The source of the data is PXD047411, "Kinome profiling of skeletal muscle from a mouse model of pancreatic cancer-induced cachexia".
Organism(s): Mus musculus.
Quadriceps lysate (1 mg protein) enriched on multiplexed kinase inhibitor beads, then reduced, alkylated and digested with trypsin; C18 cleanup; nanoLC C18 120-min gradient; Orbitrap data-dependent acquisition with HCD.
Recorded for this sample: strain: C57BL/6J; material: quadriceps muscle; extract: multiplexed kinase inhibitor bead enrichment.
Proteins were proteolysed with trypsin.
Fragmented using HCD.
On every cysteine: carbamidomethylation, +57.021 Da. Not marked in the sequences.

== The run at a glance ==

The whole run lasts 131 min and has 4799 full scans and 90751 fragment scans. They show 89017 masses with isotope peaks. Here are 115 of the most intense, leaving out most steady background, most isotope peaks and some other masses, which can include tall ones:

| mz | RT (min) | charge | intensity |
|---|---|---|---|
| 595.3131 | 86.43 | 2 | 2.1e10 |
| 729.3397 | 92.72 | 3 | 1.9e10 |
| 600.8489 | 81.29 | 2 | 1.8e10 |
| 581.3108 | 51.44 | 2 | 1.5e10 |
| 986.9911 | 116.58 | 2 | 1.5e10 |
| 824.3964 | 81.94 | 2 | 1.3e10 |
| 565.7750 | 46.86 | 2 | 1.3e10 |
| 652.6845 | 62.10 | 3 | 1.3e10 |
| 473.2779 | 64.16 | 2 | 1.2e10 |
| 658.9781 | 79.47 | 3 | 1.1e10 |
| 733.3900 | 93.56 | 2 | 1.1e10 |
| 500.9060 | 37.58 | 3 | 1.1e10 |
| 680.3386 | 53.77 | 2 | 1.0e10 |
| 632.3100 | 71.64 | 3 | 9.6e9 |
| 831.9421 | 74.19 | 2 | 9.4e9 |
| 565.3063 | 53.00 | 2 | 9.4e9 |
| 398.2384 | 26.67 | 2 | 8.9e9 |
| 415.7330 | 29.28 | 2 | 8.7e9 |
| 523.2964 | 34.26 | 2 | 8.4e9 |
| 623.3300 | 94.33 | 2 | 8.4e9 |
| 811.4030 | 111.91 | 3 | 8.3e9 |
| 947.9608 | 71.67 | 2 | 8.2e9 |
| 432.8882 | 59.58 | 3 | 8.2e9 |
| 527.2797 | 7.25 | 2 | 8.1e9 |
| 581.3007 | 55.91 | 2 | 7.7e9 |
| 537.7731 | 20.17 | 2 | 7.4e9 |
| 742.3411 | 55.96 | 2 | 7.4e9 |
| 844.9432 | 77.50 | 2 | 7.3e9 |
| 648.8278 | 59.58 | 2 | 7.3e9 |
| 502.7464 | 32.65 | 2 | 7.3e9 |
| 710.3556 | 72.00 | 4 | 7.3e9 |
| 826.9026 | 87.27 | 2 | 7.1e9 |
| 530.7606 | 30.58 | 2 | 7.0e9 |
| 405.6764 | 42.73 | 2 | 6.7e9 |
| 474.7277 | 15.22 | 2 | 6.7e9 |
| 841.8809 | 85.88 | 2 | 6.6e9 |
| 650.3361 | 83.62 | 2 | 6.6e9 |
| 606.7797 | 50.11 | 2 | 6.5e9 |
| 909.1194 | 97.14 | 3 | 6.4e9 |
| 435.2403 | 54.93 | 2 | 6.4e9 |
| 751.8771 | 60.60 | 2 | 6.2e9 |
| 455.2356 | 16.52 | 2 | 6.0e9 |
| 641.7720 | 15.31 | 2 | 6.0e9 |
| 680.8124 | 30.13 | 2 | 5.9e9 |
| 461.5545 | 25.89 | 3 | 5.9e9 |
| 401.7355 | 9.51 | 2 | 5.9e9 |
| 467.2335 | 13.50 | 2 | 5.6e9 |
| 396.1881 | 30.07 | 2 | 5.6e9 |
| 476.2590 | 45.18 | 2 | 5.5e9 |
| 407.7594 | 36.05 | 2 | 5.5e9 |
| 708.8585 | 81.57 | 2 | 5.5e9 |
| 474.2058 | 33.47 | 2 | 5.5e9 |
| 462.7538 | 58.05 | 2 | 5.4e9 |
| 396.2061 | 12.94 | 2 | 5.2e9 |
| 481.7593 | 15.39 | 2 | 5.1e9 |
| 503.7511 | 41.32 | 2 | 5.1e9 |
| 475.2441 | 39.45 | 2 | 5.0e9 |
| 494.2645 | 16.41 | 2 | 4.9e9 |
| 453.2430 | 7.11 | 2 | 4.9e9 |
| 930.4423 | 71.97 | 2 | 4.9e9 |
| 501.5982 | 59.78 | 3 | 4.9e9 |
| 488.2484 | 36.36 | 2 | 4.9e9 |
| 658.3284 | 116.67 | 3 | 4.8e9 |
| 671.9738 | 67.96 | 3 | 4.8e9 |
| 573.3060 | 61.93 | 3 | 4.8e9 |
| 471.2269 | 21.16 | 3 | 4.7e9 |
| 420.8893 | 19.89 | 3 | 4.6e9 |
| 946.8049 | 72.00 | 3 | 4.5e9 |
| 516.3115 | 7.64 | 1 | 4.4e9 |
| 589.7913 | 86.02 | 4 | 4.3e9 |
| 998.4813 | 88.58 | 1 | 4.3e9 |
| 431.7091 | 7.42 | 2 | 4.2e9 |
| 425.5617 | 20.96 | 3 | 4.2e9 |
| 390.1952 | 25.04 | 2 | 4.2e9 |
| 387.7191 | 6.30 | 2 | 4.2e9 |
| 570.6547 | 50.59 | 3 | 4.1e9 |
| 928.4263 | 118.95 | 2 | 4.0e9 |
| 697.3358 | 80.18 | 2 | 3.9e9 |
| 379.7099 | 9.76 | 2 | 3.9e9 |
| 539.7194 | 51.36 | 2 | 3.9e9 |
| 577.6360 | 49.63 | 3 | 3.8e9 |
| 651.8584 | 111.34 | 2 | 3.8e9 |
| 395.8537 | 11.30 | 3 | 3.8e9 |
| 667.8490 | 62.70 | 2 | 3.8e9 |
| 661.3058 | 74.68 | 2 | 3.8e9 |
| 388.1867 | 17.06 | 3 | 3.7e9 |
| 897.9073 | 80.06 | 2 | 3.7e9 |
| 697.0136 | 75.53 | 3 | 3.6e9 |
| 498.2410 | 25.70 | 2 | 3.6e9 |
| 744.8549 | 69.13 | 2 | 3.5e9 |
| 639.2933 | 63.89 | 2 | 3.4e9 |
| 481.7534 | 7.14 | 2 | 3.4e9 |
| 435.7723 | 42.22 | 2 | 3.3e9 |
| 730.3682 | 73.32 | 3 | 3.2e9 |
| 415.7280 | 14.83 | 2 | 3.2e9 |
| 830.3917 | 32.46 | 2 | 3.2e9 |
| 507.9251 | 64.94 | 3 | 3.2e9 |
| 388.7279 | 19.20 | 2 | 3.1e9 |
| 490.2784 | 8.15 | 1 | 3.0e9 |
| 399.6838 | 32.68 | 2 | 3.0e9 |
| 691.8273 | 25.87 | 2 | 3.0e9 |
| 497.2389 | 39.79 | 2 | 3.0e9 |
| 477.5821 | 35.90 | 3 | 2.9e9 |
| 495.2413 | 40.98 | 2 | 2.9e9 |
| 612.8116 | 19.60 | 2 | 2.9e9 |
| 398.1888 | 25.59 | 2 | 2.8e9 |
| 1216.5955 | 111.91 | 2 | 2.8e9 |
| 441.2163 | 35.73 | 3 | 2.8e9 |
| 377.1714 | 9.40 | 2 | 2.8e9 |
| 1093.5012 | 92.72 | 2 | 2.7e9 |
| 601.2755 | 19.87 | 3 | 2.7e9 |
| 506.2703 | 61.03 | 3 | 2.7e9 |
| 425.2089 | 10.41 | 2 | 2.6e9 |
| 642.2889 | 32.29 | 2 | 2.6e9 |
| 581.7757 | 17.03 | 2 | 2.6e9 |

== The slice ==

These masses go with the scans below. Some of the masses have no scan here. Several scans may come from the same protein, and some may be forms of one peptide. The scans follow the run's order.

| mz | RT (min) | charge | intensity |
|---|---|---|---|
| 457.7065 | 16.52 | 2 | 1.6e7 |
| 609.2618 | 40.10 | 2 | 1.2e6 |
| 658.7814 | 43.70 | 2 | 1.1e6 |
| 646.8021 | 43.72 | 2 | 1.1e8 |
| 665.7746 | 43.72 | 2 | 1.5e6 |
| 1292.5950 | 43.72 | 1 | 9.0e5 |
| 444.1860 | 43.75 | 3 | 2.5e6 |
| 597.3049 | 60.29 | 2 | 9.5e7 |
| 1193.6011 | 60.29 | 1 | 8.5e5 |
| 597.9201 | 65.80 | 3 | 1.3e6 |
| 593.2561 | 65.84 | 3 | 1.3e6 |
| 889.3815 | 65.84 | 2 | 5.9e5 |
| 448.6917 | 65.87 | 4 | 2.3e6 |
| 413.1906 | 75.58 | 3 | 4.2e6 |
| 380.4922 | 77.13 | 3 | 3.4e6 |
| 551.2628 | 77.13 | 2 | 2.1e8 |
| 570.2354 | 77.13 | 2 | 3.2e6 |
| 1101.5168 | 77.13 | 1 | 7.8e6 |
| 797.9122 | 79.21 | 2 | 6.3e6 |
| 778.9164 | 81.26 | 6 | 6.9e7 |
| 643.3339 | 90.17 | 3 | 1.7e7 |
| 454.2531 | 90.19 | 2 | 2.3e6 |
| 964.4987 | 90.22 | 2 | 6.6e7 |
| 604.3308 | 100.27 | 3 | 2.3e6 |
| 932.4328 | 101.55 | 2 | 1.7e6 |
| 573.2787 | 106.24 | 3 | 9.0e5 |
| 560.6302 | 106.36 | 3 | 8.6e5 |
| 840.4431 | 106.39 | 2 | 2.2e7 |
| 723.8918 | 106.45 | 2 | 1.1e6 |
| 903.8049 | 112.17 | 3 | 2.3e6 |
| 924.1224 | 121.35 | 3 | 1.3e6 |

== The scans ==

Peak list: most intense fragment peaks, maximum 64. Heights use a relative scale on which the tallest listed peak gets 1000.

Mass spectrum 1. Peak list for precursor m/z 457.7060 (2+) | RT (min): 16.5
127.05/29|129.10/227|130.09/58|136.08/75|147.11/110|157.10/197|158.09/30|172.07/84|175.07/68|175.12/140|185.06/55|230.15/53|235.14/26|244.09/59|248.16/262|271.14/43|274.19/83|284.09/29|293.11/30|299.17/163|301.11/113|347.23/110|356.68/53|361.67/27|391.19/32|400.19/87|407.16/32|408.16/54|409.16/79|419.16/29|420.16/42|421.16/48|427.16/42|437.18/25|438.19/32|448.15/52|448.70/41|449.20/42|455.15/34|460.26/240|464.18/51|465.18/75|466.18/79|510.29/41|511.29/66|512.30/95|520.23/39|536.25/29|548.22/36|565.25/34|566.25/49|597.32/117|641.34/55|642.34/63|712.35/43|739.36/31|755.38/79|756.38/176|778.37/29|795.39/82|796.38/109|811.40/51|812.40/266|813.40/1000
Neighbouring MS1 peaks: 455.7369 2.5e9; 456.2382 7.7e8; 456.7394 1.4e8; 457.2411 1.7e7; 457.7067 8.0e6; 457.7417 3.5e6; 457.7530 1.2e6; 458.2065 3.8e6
Possible sequences:
1) DSDHWVR | 99%
Assigned peaks: 175.12: y1, 274.19: y2, 460.26: y3, 597.32: y4, 299.17: y4 2+, 712.35: y5, 356.68: y5 2+, 400.19: y6 2+, 455.15: b4, 158.09: y1-NH3, 391.19: y6-H2O 2+, 185.06: b2-H2O, 175.07: a2, 427.16: a4, 448.70: prec-H2O 2+, 449.20: prec-NH3 2+

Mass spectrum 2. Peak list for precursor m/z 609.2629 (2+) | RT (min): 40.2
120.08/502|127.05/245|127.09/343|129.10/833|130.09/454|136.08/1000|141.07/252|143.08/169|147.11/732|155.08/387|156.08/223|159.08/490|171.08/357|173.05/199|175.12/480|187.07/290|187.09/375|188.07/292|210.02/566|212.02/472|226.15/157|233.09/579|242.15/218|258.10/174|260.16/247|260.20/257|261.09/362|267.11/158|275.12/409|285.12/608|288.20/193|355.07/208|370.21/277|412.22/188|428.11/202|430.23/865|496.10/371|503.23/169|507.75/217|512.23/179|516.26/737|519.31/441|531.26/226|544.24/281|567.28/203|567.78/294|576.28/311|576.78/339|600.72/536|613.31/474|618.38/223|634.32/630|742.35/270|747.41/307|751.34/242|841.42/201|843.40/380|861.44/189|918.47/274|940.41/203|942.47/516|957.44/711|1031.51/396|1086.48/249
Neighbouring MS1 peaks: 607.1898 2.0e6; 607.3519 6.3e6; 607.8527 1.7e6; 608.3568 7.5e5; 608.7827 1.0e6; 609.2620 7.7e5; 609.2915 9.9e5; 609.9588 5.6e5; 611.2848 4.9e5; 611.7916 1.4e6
Possible sequences:
1) MENTEYQFR | 99%
Assigned peaks: 175.12: y1, 613.31: y4, 742.35: y5, 843.40: y6, 957.44: y7, 1086.48: y8, 261.09: b2, 940.41: y7-NH3, 233.09: a2, 120.08: Imm-F, 136.08: Imm-Y

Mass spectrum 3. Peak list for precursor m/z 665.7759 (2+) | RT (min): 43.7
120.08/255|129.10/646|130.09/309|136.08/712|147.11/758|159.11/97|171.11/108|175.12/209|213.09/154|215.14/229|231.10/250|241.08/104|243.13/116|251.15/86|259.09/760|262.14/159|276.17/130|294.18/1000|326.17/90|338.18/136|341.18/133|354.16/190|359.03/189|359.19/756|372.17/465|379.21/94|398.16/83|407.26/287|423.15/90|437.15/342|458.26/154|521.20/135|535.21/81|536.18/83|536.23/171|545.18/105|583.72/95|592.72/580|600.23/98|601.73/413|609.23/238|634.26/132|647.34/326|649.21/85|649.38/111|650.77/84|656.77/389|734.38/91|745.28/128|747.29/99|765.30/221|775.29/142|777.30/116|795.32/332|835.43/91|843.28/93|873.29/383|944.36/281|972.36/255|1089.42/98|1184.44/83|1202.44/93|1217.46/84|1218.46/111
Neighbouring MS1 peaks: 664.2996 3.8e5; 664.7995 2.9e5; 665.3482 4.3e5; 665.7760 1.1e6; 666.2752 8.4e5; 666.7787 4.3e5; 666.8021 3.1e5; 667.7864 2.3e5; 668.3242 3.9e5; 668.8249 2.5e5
Possible sequences:
1) IGYSDPSDVPDK + a calcium ion in place of two protons (+37.947 Da) (site open) | 90%
Assigned peaks: 147.11: y1, 262.14: y2, 359.19: y3, 458.26: y4, 795.32: y7, 398.16: y7 2+, 1217.46: y11, 609.23: y11 2+, 171.11: b2, 536.23: b5, 873.29: b8, 972.36: b9, 1184.44: b11, 129.10: y1-H2O, 130.09: y1-NH3, 341.18: y3-H2O, 777.30: y7-H2O, 600.23: y11-H2O 2+, 944.36: a9, 656.77: prec-H2O 2+, 423.15: int. GYSD, 649.21: int. PSD(ca)VPD, 136.08: Imm-Y, 1218.46: y11 M+1

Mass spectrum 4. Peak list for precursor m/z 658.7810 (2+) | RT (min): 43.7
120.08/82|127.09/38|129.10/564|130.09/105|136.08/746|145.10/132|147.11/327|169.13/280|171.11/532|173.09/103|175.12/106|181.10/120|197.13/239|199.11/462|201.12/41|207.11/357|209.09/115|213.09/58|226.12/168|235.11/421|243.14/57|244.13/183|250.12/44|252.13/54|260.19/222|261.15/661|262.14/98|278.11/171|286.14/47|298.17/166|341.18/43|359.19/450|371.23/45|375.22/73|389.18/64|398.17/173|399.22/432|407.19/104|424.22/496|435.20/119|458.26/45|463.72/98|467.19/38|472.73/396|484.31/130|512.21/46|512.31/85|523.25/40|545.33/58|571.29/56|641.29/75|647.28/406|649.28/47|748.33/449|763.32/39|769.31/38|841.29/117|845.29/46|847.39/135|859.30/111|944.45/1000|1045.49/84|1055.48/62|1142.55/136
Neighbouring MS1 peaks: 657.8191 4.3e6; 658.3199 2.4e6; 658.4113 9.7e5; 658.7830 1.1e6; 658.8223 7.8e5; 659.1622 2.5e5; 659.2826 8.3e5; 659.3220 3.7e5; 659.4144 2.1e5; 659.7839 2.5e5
Possible sequences:
1) IGYSDPSDVPDK, carrying an aluminium ion in place of three protons (+23.958 Da) at an undetermined site | 40%
Assigned peaks: 147.11: y1, 262.14: y2, 359.19: y3, 458.26: y4, 171.11: b2, 859.30: b8, 129.10: y1-H2O, 130.09: y1-NH3, 244.13: y2-H2O, 341.18: y3-H2O, 841.29: b8-H2O, 136.08: Imm-Y

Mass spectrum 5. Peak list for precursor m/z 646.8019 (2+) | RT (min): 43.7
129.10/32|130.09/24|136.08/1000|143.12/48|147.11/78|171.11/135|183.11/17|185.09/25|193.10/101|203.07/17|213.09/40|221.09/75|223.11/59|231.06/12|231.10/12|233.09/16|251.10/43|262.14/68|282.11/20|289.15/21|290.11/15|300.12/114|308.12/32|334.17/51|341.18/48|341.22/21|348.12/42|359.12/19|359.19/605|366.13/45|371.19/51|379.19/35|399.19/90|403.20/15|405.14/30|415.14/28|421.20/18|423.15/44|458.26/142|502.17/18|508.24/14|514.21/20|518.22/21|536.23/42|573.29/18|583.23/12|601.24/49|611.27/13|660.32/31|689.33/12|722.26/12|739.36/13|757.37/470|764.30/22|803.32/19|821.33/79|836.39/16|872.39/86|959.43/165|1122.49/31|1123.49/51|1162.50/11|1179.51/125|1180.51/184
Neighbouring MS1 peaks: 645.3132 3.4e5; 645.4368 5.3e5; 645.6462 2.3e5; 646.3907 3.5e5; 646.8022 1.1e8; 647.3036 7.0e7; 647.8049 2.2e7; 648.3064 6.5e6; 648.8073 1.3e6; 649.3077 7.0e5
Relative to scan 3, this peptide measures about 37.95 Da lighter. Recurring here: scan 3's b2, b5, y1, y2, y3 and y4. Shifted by that mass, divided by the ion's charge: that scan's y7 to 757.37, y7 2+ to 379.19, y11 to 1179.51.
Possible sequences:
1) IGYSDPSDVPDK | 99%
Assigned peaks: 147.11: y1, 262.14: y2, 359.19: y3, 458.26: y4, 573.29: y5, 660.32: y6, 757.37: y7, 379.19: y7 2+, 872.39: y8, 959.43: y9, 1122.49: y10, 1179.51: y11, 171.11: b2, 334.17: b3, 421.20: b4, 536.23: b5, 129.10: y1-H2O, 130.09: y1-NH3, 341.18: y3-H2O, 739.36: y7-H2O, 403.20: b4-H2O, 518.22: b5-H2O, 143.12: a2, 508.24: a5, 185.09: int. PS, 193.10: int. GY-CO, 203.07: int. SD, 213.09: int. DP, 221.09: int. GY, 223.11: int. YS-CO, 233.09: int. YS-H2O, 251.10: int. YS, 282.11: int. SDP-H2O, 290.11: int. GYS-H2O, 300.12: int. SDP, 308.12: int. GYS, 348.12: int. YSD-H2O, 366.13: int. YSD, 399.19: int. PSDV, 415.14: int. DPSD, 423.15: int. GYSD, 611.27: int. PSDVPD, 136.08: Imm-Y
Probably co-isolated: DDQVFSM(ox)NPPK [z=2] - 231.06: b2, 341.22: y3, 359.12: b3, 689.33: y6, 836.39: y7

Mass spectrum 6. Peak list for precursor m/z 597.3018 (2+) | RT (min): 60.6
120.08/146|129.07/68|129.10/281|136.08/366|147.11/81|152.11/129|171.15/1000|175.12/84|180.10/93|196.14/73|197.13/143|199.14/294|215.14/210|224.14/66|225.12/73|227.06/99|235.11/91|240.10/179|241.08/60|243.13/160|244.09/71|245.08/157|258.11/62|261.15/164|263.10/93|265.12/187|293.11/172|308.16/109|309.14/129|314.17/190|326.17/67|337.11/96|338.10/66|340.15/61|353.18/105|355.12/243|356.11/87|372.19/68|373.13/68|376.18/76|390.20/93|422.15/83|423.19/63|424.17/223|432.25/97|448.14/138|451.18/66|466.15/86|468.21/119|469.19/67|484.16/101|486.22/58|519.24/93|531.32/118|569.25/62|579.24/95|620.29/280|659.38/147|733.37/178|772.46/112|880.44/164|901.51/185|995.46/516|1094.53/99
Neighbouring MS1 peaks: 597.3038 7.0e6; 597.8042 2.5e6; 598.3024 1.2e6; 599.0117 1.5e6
Possible sequences:
1) VVDFLTEENK | 99%
Assigned peaks: 147.11: y1, 261.15: y2, 390.20: y3, 519.24: y4, 620.29: y5, 733.37: y6, 880.44: y7, 995.46: y8, 1094.53: y9, 199.14: b2, 314.17: b3, 129.10: y1-H2O, 372.19: y3-H2O, 171.15: a2, 355.12: int. EEN-H2O, 373.13: int. EEN, 376.18: int. DFL, 120.08: Imm-F

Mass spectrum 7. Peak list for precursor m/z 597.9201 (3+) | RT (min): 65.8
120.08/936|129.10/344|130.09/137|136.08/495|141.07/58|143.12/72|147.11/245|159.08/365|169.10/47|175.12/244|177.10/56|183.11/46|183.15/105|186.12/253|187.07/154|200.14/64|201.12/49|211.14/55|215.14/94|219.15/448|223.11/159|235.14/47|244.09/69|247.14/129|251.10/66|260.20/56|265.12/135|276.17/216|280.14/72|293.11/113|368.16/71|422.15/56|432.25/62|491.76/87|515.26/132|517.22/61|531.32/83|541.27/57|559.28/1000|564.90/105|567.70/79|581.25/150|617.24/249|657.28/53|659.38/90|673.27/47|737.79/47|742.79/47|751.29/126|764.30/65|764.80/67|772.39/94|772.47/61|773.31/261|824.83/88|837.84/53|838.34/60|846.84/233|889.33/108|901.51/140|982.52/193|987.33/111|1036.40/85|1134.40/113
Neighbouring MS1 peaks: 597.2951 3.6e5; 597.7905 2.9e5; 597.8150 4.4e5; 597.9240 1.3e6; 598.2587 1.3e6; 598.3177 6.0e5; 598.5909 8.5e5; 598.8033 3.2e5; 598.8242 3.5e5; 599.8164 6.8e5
Possible sequences:
1) VFAENEYGIGDPGETR + a calcium ion in place of two protons (+37.947 Da) (site open) | 40%
Assigned peaks: 175.12: y1, 276.17: y2, 559.28: y5, 280.14: y5 2+, 673.27: y12 2+, 737.79: y13 2+, 773.31: y14 2+, 846.84: y15 2+, 564.90: y15 3+, 247.14: b2, 223.11: y4-NH3 2+, 541.27: y5-H2O, 657.28: y6-NH3, 764.30: y14-H2O 2+, 764.80: y14-NH3 2+, 837.84: y15-H2O 2+, 219.15: a2, 159.08: int. GE-CO, 187.07: int. GE, 244.09: int. EN, 120.08: Imm-F, 136.08: Imm-Y, 838.34: y15-H2O 2+ M+1

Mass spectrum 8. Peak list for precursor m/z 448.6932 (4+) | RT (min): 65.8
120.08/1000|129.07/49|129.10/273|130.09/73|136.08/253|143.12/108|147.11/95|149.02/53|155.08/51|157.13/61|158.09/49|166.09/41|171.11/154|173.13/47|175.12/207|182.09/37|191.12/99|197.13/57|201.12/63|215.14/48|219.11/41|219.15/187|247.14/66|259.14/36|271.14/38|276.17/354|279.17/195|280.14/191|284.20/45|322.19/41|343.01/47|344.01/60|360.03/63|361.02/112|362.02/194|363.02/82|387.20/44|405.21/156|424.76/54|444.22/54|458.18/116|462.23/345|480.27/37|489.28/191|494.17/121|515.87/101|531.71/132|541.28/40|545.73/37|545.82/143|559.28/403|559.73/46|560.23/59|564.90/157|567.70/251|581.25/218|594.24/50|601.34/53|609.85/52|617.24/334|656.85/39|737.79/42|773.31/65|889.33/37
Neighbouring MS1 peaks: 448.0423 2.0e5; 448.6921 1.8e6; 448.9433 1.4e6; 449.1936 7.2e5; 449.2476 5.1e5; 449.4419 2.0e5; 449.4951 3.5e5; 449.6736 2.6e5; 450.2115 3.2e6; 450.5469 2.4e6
Possible sequences:
1) VFAENEYGIGDPGETR with a potassium ion in place of a proton (+37.956 Da); the site is not settled | 40%
Assigned peaks: 175.12: y1, 276.17: y2, 405.21: y3, 462.23: y4, 559.28: y5, 280.14: y5 2+, 737.79: y13 2+, 773.31: y14 2+, 247.14: b2, 158.09: y1-NH3, 259.14: y2-NH3, 387.20: y3-H2O, 444.22: y4-H2O, 541.28: y5-H2O, 271.14: y5-H2O 2+, 219.15: a2, 143.12: int. GI-CO, 155.08: int. PG, 171.11: int. GI, 191.12: int. FA-CO, 219.11: int. FA, 120.08: Imm-F, 136.08: Imm-Y

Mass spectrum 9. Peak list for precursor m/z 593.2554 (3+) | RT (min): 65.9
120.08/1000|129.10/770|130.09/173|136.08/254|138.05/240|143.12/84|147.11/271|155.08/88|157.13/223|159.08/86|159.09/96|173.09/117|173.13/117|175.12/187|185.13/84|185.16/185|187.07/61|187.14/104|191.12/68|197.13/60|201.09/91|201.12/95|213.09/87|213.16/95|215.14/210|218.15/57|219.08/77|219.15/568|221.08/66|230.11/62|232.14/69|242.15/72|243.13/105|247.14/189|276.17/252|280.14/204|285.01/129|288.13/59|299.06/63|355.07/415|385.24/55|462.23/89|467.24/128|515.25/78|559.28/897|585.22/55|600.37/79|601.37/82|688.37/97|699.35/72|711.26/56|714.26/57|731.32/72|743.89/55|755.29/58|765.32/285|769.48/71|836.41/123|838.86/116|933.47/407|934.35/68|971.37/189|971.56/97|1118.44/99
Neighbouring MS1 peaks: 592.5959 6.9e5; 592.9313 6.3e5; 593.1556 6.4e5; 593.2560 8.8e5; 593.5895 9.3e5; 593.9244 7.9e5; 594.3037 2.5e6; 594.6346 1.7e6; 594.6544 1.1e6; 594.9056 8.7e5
Possible sequences:
1) VFAENEYGIGDPGETR, carrying an aluminium ion in place of three protons (+23.958 Da) at an undetermined site | 90%
Assigned peaks: 175.12: y1, 276.17: y2, 462.23: y4, 559.28: y5, 280.14: y5 2+, 731.32: y7, 247.14: b2, 585.22: b5, 714.26: b6, 934.35: b8, 219.15: a2, 120.08: Imm-F, 136.08: Imm-Y

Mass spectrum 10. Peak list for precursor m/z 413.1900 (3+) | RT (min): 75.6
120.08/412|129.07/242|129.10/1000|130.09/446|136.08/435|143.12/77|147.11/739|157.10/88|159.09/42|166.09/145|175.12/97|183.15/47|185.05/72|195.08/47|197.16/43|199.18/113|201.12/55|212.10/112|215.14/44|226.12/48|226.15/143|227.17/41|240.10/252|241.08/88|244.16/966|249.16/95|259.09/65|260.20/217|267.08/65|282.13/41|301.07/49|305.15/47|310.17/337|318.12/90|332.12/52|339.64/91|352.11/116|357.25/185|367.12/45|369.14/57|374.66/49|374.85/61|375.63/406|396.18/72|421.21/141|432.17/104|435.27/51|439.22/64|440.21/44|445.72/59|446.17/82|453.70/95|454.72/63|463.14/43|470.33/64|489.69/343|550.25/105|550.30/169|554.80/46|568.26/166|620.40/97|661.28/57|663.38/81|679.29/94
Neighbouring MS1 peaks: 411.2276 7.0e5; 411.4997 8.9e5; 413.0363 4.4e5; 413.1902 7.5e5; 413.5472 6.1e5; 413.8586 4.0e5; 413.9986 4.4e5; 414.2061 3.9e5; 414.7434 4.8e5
Possible sequences:
1) DDVVAPDLDLK and a calcium ion in place of two protons (+37.947 Da), position not fixed by the fragments | 30%
Assigned peaks: 147.11: y1, 260.20: y2, 454.72: y8 2+, 374.85: y10 3+, 129.10: y1-H2O, 130.09: y1-NH3, 396.18: y7-H2O 2+, 445.72: y8-H2O 2+

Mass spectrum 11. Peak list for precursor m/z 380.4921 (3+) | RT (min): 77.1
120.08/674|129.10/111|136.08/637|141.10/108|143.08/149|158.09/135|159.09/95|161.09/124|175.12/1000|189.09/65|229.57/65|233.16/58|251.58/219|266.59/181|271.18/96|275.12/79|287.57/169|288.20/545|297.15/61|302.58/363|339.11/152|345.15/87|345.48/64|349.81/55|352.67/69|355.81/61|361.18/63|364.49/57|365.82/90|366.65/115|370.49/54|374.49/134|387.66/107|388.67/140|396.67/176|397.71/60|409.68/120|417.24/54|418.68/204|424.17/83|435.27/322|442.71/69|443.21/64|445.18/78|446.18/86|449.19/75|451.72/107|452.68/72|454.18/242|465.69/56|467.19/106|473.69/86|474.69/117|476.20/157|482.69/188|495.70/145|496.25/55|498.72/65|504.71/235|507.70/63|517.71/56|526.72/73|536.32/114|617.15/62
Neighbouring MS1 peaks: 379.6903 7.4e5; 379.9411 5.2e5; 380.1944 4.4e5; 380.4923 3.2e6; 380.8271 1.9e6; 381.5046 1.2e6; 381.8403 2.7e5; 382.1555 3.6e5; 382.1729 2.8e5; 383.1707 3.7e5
Possible sequences:
1) STDFDTFLR and a calcium ion in place of two protons (+37.947 Da), position not fixed by the fragments | 90%
Assigned peaks: 175.12: y1, 288.20: y2, 435.27: y3, 536.32: y4, 345.15: y5 2+, 418.68: y6 2+, 476.20: y7 2+, 526.72: y8 2+, 189.09: b2, 158.09: y1-NH3, 271.18: y2-NH3, 409.68: y6-H2O 2+, 467.19: y7-H2O 2+, 517.71: y8-H2O 2+, 161.09: a2, 374.49: prec-H2O 3+, 120.08: Imm-F

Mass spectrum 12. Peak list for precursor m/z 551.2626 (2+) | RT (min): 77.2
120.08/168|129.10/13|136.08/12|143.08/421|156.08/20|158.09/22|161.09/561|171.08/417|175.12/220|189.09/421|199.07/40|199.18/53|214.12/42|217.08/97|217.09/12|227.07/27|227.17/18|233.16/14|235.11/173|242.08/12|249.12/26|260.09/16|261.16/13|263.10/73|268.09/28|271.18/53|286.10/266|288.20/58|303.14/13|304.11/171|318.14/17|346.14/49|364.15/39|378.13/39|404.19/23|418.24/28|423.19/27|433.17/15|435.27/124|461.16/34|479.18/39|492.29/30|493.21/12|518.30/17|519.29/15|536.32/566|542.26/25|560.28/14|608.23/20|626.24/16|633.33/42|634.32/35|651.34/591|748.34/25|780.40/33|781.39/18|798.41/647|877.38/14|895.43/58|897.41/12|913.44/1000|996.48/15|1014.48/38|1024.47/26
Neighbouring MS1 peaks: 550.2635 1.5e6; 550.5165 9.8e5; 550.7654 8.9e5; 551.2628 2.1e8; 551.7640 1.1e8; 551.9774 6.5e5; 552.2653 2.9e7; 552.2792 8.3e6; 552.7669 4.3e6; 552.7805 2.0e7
Relative to scan 11, this peptide measures about 37.94 Da lighter. The peaks in common include that scan's b2, y1, y2, y3 and y4.
Possible sequences:
1) STDFDTFLR | 99%
Assigned peaks: 175.12: y1, 288.20: y2, 435.27: y3, 536.32: y4, 651.34: y5, 798.41: y6, 913.44: y7, 1014.48: y8, 189.09: b2, 304.11: b3, 158.09: y1-NH3, 271.18: y2-NH3, 418.24: y3-NH3, 518.30: y4-H2O, 519.29: y4-NH3, 633.33: y5-H2O, 634.32: y5-NH3, 780.40: y6-H2O, 895.43: y7-H2O, 996.48: y8-H2O, 171.08: b2-H2O, 286.10: b3-H2O, 433.17: b4-H2O, 161.09: a2, 542.26: prec-H2O 2+, 199.07: int. TD-H2O, 217.08: int. TD, 233.16: int. FL-CO, 235.11: int. DF-CO, 249.12: int. TF, 261.16: int. FL, 263.10: int. DF, 346.14: int. TDF-H2O, 364.15: int. TDF, 378.13: int. DFD, 479.18: int. TDFD, 120.08: Imm-F

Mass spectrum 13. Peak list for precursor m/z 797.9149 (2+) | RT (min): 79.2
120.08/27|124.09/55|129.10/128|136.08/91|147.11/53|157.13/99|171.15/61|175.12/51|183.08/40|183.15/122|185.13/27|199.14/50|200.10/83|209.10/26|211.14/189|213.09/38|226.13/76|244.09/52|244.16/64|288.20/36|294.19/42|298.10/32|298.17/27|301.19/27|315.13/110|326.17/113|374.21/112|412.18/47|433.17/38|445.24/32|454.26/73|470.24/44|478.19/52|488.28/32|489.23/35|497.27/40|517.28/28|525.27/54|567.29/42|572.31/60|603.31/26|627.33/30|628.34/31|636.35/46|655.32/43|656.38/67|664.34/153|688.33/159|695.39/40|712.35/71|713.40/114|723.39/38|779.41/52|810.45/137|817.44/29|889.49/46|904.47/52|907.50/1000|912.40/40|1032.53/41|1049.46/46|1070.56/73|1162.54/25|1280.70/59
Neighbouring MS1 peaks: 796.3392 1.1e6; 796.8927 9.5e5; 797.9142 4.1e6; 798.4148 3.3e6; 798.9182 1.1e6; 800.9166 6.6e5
Possible sequences:
1) AQDPLYPPGPPAFPK | 99%
Assigned peaks: 147.11: y1, 244.16: y2, 656.38: y6, 713.40: y7, 810.45: y8, 907.50: y9, 454.26: y9 2+, 1070.56: y10, 1280.70: y12, 200.10: b2, 315.13: b3, 412.18: b4, 525.27: b5, 688.33: b6, 129.10: y1-H2O, 374.21: y3-NH3, 445.24: y4-NH3, 183.08: b2-NH3, 298.10: b3-NH3, 497.27: a5, 183.15: int. PL-CO, 211.14: int. PL, 213.09: int. DP, 244.09: int. QD, 326.17: int. DPL, 489.23: int. DPLY, 517.28: int. PPGPPA, 567.29: int. PGPPAF, 120.08: Imm-F, 136.08: Imm-Y

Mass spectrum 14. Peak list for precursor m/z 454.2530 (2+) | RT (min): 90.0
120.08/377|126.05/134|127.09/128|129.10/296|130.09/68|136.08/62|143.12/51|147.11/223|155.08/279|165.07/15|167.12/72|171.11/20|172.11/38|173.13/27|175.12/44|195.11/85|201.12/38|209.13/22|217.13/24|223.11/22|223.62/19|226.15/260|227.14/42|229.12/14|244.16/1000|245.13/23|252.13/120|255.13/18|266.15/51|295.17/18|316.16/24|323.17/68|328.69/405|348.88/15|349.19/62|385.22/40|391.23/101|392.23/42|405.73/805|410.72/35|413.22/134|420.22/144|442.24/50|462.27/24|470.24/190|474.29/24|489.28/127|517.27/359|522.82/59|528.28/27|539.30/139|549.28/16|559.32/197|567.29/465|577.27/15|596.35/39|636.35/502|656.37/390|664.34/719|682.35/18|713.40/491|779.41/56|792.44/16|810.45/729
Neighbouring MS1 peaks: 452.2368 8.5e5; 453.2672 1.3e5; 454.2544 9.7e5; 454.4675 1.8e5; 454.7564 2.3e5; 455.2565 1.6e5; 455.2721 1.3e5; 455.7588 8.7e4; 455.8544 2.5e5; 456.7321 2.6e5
Against scan 13, this peptide measures about 687.32 Da lighter. Recurring here: that scan's y1, y2, y6, y7 and y8.
Possible sequences:
1) PPGPPAFPK | 99%
Assigned peaks: 147.11: y1, 244.16: y2, 391.23: y3, 462.27: y4, 559.32: y5, 656.37: y6, 328.69: y6 2+, 713.40: y7, 810.45: y8, 405.73: y8 2+, 195.11: b2, 252.13: b3, 349.19: b4, 517.27: b6, 664.34: b7, 129.10: y1-H2O, 130.09: y1-NH3, 226.15: y2-H2O, 227.14: y2-NH3, 167.12: a2, 489.28: a6, 636.35: a7, 127.09: int. PG-CO, 155.08: int. PG, 217.13: int. FP-CO, 245.13: int. FP, 266.15: int. PPA, 316.16: int. PAF, 323.17: int. GPPA, 413.22: int. PPAF, 420.22: int. PGPPA, 567.29: int. PGPPAF, 120.08: Imm-F

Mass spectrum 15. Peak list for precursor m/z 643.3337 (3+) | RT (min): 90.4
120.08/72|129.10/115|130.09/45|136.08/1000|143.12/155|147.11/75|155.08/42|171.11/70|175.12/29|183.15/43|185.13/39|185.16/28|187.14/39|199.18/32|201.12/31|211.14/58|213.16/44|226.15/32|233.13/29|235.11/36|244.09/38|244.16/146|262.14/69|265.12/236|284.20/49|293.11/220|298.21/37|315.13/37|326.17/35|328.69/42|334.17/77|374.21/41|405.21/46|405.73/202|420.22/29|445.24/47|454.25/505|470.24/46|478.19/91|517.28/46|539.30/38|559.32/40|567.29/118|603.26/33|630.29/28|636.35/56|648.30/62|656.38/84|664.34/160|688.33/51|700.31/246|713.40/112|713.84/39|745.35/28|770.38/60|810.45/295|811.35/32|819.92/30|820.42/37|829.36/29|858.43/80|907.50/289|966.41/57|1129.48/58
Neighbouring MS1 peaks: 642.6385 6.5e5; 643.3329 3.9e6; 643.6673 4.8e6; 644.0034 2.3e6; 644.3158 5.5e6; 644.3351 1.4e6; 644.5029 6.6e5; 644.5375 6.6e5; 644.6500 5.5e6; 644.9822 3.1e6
Compared with scan 13, the neutral mass is about 333.16 Da heavier. The peaks in common include that scan's y1, y2, y6, y7, y8, y9 and y9 2+. Shifted by that mass: that scan's b3 to 648.30 (b6 here), b4 to 745.35 (b7 here), b5 to 858.43 (b8 here).
Possible sequences:
1) AVYAQDPLYPPGPPAFPK | 99%
Assigned peaks: 147.11: y1, 244.16: y2, 559.32: y5, 656.38: y6, 328.69: y6 2+, 713.40: y7, 810.45: y8, 405.73: y8 2+, 907.50: y9, 454.25: y9 2+, 171.11: b2, 334.17: b3, 405.21: b4, 648.30: b6, 745.35: b7, 858.43: b8, 129.10: y1-H2O, 130.09: y1-NH3, 226.15: y2-H2O, 374.21: y3-NH3, 445.24: y4-NH3, 630.29: b6-H2O, 143.12: a2, 155.08: int. PG, 183.15: int. PL-CO, 211.14: int. PL, 235.11: int. YA, 244.09: int. QD, 315.13: int. AQD, 326.17: int. DPL, 420.22: int. PGPPA, 478.19: int. YAQD, 517.28: int. PPGPPA, 567.29: int. PGPPAF, 120.08: Imm-F, 136.08: Imm-Y
Probably co-isolated: YEVLALLYHEPPEDDK [z=3] - 262.14: y2, 293.11: b2, 603.26: y5, 700.31: y6, 829.36: y7, 966.41: y8, 1129.48: y9

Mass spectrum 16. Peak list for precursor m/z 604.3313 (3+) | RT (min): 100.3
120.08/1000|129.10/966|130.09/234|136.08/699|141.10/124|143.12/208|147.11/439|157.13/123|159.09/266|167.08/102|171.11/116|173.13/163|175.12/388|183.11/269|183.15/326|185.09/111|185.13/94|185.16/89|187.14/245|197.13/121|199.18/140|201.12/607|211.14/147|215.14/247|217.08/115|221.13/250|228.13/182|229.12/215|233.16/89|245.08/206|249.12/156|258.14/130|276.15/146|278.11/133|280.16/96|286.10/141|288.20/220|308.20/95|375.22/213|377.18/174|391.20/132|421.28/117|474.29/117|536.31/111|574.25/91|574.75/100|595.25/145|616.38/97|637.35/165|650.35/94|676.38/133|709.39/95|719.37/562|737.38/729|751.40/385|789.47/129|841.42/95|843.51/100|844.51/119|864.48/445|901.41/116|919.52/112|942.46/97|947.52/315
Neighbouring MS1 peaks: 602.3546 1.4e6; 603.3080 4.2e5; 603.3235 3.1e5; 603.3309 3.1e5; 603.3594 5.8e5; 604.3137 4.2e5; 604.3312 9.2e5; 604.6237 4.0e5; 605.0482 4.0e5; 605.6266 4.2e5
Possible sequences:
1) PPIIDGGSPIINYVVEK | 99%
Assigned peaks: 147.11: y1, 276.15: y2, 375.22: y3, 474.29: y4, 637.35: y5, 751.40: y6, 864.48: y7, 308.20: b3, 421.28: b4, 536.31: b5, 650.35: b7, 737.38: b8, 947.52: b10, 129.10: y1-H2O, 130.09: y1-NH3, 258.14: y2-H2O, 719.37: b8-H2O, 709.39: a8, 919.52: a10, 377.18: int. NYV, 391.20: int. INY, 136.08: Imm-Y

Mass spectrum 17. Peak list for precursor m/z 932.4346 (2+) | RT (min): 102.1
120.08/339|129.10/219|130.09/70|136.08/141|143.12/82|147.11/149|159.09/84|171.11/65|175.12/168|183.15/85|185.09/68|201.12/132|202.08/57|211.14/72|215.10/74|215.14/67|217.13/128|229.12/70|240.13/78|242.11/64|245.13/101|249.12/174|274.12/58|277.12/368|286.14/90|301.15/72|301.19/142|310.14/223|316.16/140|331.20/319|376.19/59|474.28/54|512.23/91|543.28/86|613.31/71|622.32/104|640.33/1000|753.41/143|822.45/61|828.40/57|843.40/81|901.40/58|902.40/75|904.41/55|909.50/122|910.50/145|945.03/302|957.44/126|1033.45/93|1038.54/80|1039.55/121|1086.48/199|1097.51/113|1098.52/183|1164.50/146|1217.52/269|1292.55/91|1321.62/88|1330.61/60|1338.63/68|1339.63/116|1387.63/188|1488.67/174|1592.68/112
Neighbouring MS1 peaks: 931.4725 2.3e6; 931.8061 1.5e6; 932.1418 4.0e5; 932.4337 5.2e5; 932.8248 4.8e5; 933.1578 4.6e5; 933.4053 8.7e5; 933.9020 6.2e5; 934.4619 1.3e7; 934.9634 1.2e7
Relative to scan 2, this peptide measures about 646.34 Da heavier. Recurring here: that scan's y1, y4, y6, y7 and y8.
Possible sequences:
1) FEVTGLMENTEYQFR | 99%
Assigned peaks: 175.12: y1, 613.31: y4, 843.40: y6, 957.44: y7, 1086.48: y8, 1217.52: y9, 1330.61: y10, 1387.63: y11, 1488.67: y12, 277.12: b2, 376.19: b3, 249.12: a2, 120.08: Imm-F, 136.08: Imm-Y

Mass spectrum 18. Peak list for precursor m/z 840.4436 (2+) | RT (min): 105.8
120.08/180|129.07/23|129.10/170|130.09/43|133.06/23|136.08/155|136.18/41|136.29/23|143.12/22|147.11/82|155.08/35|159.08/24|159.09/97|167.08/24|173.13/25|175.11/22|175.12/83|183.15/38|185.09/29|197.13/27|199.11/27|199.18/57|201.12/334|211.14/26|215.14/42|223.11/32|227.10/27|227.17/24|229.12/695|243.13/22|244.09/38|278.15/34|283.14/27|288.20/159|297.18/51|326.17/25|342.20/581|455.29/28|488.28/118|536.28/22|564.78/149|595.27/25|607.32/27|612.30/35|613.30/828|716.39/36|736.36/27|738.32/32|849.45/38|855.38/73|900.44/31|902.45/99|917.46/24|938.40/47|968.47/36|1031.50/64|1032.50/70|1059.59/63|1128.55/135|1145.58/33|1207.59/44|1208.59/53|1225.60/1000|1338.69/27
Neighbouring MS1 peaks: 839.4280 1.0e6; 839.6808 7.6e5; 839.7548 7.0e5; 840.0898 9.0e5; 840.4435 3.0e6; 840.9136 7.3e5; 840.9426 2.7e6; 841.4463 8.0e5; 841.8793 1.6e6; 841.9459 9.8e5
Possible sequences:
1) DILIPPEGELDAELR | 99%
Assigned peaks: 175.12: y1, 288.20: y2, 488.28: y4, 716.39: y6, 902.45: y8, 1031.50: y9, 1128.55: y10, 564.78: y10 2+, 1225.60: y11, 613.30: y11 2+, 1338.69: y12, 229.12: b2, 342.20: b3, 455.29: b4, 1207.59: y11-H2O, 201.12: a2, 183.15: int. IP-CO, 199.11: int. PE-CO, 199.18: int. IL-CO, 211.14: int. IP, 215.14: int. EL-CO, 227.10: int. PE, 227.17: int. IL, 243.13: int. EL, 1032.50: y9 M+1, 1208.59: y11-H2O M+1

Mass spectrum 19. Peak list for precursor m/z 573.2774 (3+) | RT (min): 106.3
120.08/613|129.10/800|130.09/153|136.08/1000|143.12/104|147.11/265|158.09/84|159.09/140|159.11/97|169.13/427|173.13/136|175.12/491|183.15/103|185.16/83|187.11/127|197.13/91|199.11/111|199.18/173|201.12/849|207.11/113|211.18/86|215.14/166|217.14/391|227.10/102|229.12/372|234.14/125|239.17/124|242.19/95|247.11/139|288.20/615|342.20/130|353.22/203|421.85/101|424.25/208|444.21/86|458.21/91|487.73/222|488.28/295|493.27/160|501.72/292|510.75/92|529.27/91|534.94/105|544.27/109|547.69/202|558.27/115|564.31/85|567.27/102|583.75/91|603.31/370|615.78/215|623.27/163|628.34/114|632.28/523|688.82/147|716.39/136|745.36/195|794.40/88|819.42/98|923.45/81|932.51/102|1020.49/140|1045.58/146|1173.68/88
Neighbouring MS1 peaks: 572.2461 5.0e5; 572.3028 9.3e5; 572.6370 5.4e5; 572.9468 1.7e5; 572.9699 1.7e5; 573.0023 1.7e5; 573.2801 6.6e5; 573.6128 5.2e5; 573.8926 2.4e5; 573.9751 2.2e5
Relative to scan 18, the neutral mass is about 37.94 Da heavier. Shared peaks include that scan's b2, b3, y1, y2, y4 and y6. Moved by the same mass, divided by the ion's charge: scan 18's y10 2+ to 583.75, y11 2+ to 632.28.
Possible sequences:
1) DILIPPEGELDAELR, carrying a calcium ion in place of two protons (+37.947 Da) at an undetermined site | 90%
Assigned peaks: 175.12: y1, 288.20: y2, 488.28: y4, 603.31: y5, 716.39: y6, 583.75: y10 2+, 632.28: y11 2+, 688.82: y12 2+, 745.36: y13 2+, 534.94: y14 3+, 229.12: b2, 342.20: b3, 158.09: y1-NH3, 623.27: y11-H2O 2+, 201.12: a2, 567.27: prec-H2O 3+

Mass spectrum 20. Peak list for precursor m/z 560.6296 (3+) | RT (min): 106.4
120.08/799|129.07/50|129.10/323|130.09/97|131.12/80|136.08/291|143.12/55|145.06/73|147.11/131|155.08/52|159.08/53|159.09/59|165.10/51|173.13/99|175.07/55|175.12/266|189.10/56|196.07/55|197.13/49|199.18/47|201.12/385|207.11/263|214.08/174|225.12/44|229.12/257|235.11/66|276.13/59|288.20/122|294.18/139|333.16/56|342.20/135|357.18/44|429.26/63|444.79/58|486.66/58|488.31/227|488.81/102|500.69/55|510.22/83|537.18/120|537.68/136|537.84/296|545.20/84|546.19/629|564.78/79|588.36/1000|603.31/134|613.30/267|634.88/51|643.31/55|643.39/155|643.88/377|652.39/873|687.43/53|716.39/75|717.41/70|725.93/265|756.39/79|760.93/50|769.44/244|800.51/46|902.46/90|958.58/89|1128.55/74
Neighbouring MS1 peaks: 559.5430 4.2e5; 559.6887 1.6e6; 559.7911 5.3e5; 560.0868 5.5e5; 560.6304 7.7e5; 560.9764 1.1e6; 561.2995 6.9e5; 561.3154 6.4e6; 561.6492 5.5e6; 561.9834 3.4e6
The same neutral mass as scan 18, at another charge. Shared peaks include scan 18's b3, y1, y2, y6, y8, y10, y10 2+ and y11 2+.
Possible sequences:
1) DILIPPEGELDAELR | 99%
Assigned peaks: 175.12: y1, 288.20: y2, 603.31: y5, 716.39: y6, 902.46: y8, 1128.55: y10, 564.78: y10 2+, 613.30: y11 2+, 229.12: b2, 342.20: b3, 201.12: a2

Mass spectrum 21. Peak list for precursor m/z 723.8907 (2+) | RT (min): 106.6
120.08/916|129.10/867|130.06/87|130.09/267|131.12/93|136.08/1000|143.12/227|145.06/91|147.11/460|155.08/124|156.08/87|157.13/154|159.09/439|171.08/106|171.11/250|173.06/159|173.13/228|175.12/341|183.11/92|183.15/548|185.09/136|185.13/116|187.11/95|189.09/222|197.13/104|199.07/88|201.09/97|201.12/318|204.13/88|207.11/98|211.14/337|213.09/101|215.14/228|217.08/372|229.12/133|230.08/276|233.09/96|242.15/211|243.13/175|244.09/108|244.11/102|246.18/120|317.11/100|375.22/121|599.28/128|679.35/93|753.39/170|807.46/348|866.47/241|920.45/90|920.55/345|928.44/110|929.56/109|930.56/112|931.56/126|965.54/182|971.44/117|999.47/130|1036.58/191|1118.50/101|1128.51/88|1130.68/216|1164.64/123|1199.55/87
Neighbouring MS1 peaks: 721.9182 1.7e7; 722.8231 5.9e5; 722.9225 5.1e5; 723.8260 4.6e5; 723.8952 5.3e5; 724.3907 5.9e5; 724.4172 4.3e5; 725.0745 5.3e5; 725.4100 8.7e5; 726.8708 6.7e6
Possible sequences:
1) DGGSPIIGYLVEVK | 99%
Assigned peaks: 147.11: y1, 246.18: y2, 375.22: y3, 807.46: y7, 920.55: y8, 1130.68: y10, 173.06: b2, 230.08: b3, 317.11: b4, 129.10: y1-H2O, 130.09: y1-NH3, 145.06: a2, 136.08: Imm-Y

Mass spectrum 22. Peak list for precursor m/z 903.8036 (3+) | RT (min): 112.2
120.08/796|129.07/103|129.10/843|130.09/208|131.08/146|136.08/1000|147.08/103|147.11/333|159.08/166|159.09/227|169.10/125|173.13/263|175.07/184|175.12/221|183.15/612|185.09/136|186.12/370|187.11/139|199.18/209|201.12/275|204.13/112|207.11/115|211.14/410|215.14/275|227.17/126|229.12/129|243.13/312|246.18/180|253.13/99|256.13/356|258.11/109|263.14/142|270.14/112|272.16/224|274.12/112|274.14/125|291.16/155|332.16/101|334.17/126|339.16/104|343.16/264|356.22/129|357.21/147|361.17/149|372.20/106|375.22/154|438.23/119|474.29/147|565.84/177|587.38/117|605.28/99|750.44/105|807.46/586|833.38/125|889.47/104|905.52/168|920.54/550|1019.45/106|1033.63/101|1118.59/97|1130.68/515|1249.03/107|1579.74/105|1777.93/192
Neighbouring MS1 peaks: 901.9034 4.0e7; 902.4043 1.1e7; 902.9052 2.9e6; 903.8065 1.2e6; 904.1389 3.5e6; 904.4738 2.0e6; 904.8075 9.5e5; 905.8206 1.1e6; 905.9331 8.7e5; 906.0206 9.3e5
Relative to scan 21, the neutral mass is about 1262.62 Da heavier. Shared peaks include that scan's y1, y2, y3, y7, y8 and y10. Moved by the same mass: scan 21's b4 to 1579.74 (b16 here).
Possible sequences:
1) SSVSLSWGKPAYDGGSPIIGYLVEVK | 99%
Assigned peaks: 147.11: y1, 246.18: y2, 375.22: y3, 474.29: y4, 587.38: y5, 750.44: y6, 807.46: y7, 920.54: y8, 1033.63: y9, 1130.68: y10, 565.84: y10 2+, 1777.93: y17, 889.47: y17 2+, 1118.59: y21 2+, 175.07: b2, 274.14: b3, 361.17: b4, 1579.74: b16, 129.10: y1-H2O, 130.09: y1-NH3, 357.21: y3-H2O, 256.13: b3-H2O, 343.16: b4-H2O, 147.08: a2, 169.10: int. PA, 173.13: int. SL-CO, 183.15: int. PI-CO, 185.09: int. SP, 186.12: int. GK, 187.11: int. SV, 199.18: int. II-CO, 201.12: int. SL, 211.14: int. PI, 227.17: int. II, 229.12: int. VE, 274.12: int. SW, 332.16: int. PAY, 334.17: int. IGY, 372.20: int. WGK, 136.08: Imm-Y, 159.09: Imm-W

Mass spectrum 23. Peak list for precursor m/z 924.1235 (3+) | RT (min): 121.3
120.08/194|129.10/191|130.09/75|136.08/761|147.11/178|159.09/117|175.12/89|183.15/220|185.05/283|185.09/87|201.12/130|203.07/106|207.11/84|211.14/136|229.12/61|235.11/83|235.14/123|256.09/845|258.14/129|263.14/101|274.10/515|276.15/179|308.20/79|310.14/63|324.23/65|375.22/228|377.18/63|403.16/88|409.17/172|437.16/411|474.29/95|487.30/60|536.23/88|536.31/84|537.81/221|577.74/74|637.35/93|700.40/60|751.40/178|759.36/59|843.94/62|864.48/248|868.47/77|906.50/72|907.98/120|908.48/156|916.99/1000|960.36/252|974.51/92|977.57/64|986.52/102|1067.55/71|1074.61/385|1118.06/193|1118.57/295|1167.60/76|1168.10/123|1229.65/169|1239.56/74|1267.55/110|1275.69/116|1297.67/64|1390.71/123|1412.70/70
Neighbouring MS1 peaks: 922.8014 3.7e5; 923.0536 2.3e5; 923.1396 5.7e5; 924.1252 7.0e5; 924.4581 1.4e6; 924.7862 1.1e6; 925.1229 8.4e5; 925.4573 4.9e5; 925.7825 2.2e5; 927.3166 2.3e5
Relative to scan 16, this peptide measures about 959.38 Da heavier. Shared peaks include that scan's y1, y2, y3, y4, y5, y6 and y7. Moved by the same mass: scan 16's b3 to 1267.55 (b11 here).
Possible sequences:
1) DSAYVTWDPPIIDGGSPIINYVVEK, carrying a sodium ion in place of a proton (+21.982 Da) at an undetermined site | 90%
Assigned peaks: 147.11: y1, 276.15: y2, 375.22: y3, 474.29: y4, 637.35: y5, 751.40: y6, 864.48: y7, 977.57: y8, 1074.61: y9, 537.81: y9 2+, 1275.69: y12, 1390.71: y13, 974.51: y18 2+, 1067.55: y19 2+, 1118.06: y20 2+, 1167.60: y21 2+, 203.07: b2, 274.10: b3, 437.16: b4, 536.23: b5, 960.36: b8, 1267.55: b11, 129.10: y1-H2O, 130.09: y1-NH3, 258.14: y2-H2O, 185.05: b2-H2O, 256.09: b3-H2O, 409.17: a4, 1239.56: a11, 183.15: int. PI-CO, 185.09: int. SP, 201.12: int. VT, 207.11: int. AY-CO, 211.14: int. PI, 229.12: int. ID, 235.11: int. AY, 235.14: int. YV-CO, 263.14: int. YV, 308.20: int. PPI, 324.23: int. PII, 377.18: int. NYV, 536.31: int. PPIID, 700.40: int. PIINYV, 136.08: Imm-Y, 159.09: Imm-W, 1118.57: y20 2+ M+1, 1168.10: y21 2+ M+1

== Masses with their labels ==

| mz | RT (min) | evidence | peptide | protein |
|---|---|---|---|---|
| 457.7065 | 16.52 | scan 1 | DSDHWVR | Ttn |
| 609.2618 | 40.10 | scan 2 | MENTEYQFR | Ttn |
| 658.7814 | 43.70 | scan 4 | IGYSDPSDVPDK plus an aluminium ion in place of three protons (+23.958 Da), site not determined (only a guess) | Ttn, if the peptide is right |
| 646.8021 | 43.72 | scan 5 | IGYSDPSDVPDK | Ttn |
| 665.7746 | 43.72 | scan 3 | IGYSDPSDVPDK and a calcium ion in place of two protons (+37.947 Da), position not fixed by the fragments | Ttn |
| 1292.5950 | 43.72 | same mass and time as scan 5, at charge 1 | IGYSDPSDVPDK | Ttn |
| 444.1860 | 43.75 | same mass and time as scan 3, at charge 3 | IGYSDPSDVPDK and a calcium ion in place of two protons (+37.947 Da), position not fixed by the fragments | Ttn |
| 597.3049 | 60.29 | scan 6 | VVDFLTEENK | Ttn |
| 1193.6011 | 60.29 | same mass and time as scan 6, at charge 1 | VVDFLTEENK | Ttn |
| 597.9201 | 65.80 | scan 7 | VFAENEYGIGDPGETR and a calcium ion in place of two protons (+37.947 Da), position not fixed by the fragments (only a guess) | Ttn, if the peptide is right |
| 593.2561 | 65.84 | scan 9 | VFAENEYGIGDPGETR plus an aluminium ion in place of three protons (+23.958 Da), site not determined | Ttn |
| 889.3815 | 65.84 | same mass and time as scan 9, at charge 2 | VFAENEYGIGDPGETR with an aluminium ion in place of three protons (+23.958 Da); the site is not settled | Ttn |
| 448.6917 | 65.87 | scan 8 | VFAENEYGIGDPGETR plus a potassium ion in place of a proton (+37.956 Da), site not determined (only a guess) | Ttn, if the peptide is right |
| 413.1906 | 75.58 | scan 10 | DDVVAPDLDLK + a calcium ion in place of two protons (+37.947 Da) (site open) (only a guess) | Ttn, if the peptide is right |
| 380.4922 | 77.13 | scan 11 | STDFDTFLR plus a calcium ion in place of two protons (+37.947 Da), site not determined | Ttn |
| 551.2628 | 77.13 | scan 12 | STDFDTFLR | Ttn |
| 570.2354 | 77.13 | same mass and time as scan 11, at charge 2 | STDFDTFLR + a calcium ion in place of two protons (+37.947 Da) (site open) | Ttn |
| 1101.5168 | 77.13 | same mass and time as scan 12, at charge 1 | STDFDTFLR | Ttn |
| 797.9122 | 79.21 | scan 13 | AQDPLYPPGPPAFPK | Ttn |
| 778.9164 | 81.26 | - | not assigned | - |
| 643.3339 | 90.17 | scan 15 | AVYAQDPLYPPGPPAFPK | Ttn |
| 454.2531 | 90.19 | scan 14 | PPGPPAFPK | Ttn |
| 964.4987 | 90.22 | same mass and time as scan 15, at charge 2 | AVYAQDPLYPPGPPAFPK | Ttn |
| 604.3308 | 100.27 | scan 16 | PPIIDGGSPIINYVVEK | Ttn |
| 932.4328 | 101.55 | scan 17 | FEVTGLMENTEYQFR | Ttn |
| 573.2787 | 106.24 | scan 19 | DILIPPEGELDAELR with a calcium ion in place of two protons (+37.947 Da) (unlocalised) | Ttn |
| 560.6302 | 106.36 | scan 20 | DILIPPEGELDAELR | Ttn |
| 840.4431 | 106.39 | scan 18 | DILIPPEGELDAELR | Ttn |
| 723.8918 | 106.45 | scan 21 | DGGSPIIGYLVEVK | Ttn |
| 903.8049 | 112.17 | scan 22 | SSVSLSWGKPAYDGGSPIIGYLVEVK | Ttn |
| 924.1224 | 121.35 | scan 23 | DSAYVTWDPPIIDGGSPIINYVVEK + a sodium ion in place of a proton (+21.982 Da) (site open) | Ttn |

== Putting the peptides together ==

- Scans 1, 2, 3, 5, 6, 9, 11, 12, 13, 14, 15, 16, 17, 18, 19, 20, 21, 22 and 23: 15 peptides of Titin (Ttn, A2ASS6). These scans cover residues 21368-21385, 21392-21417, 21420-21426, 21438-21452, 21459-21470, 21475-21489, 21533-21541, 21590-21614, 21649-21664 and 21708-21717 of its 35213 residues. Scans 4, 7, 8 and 10 may belong here too.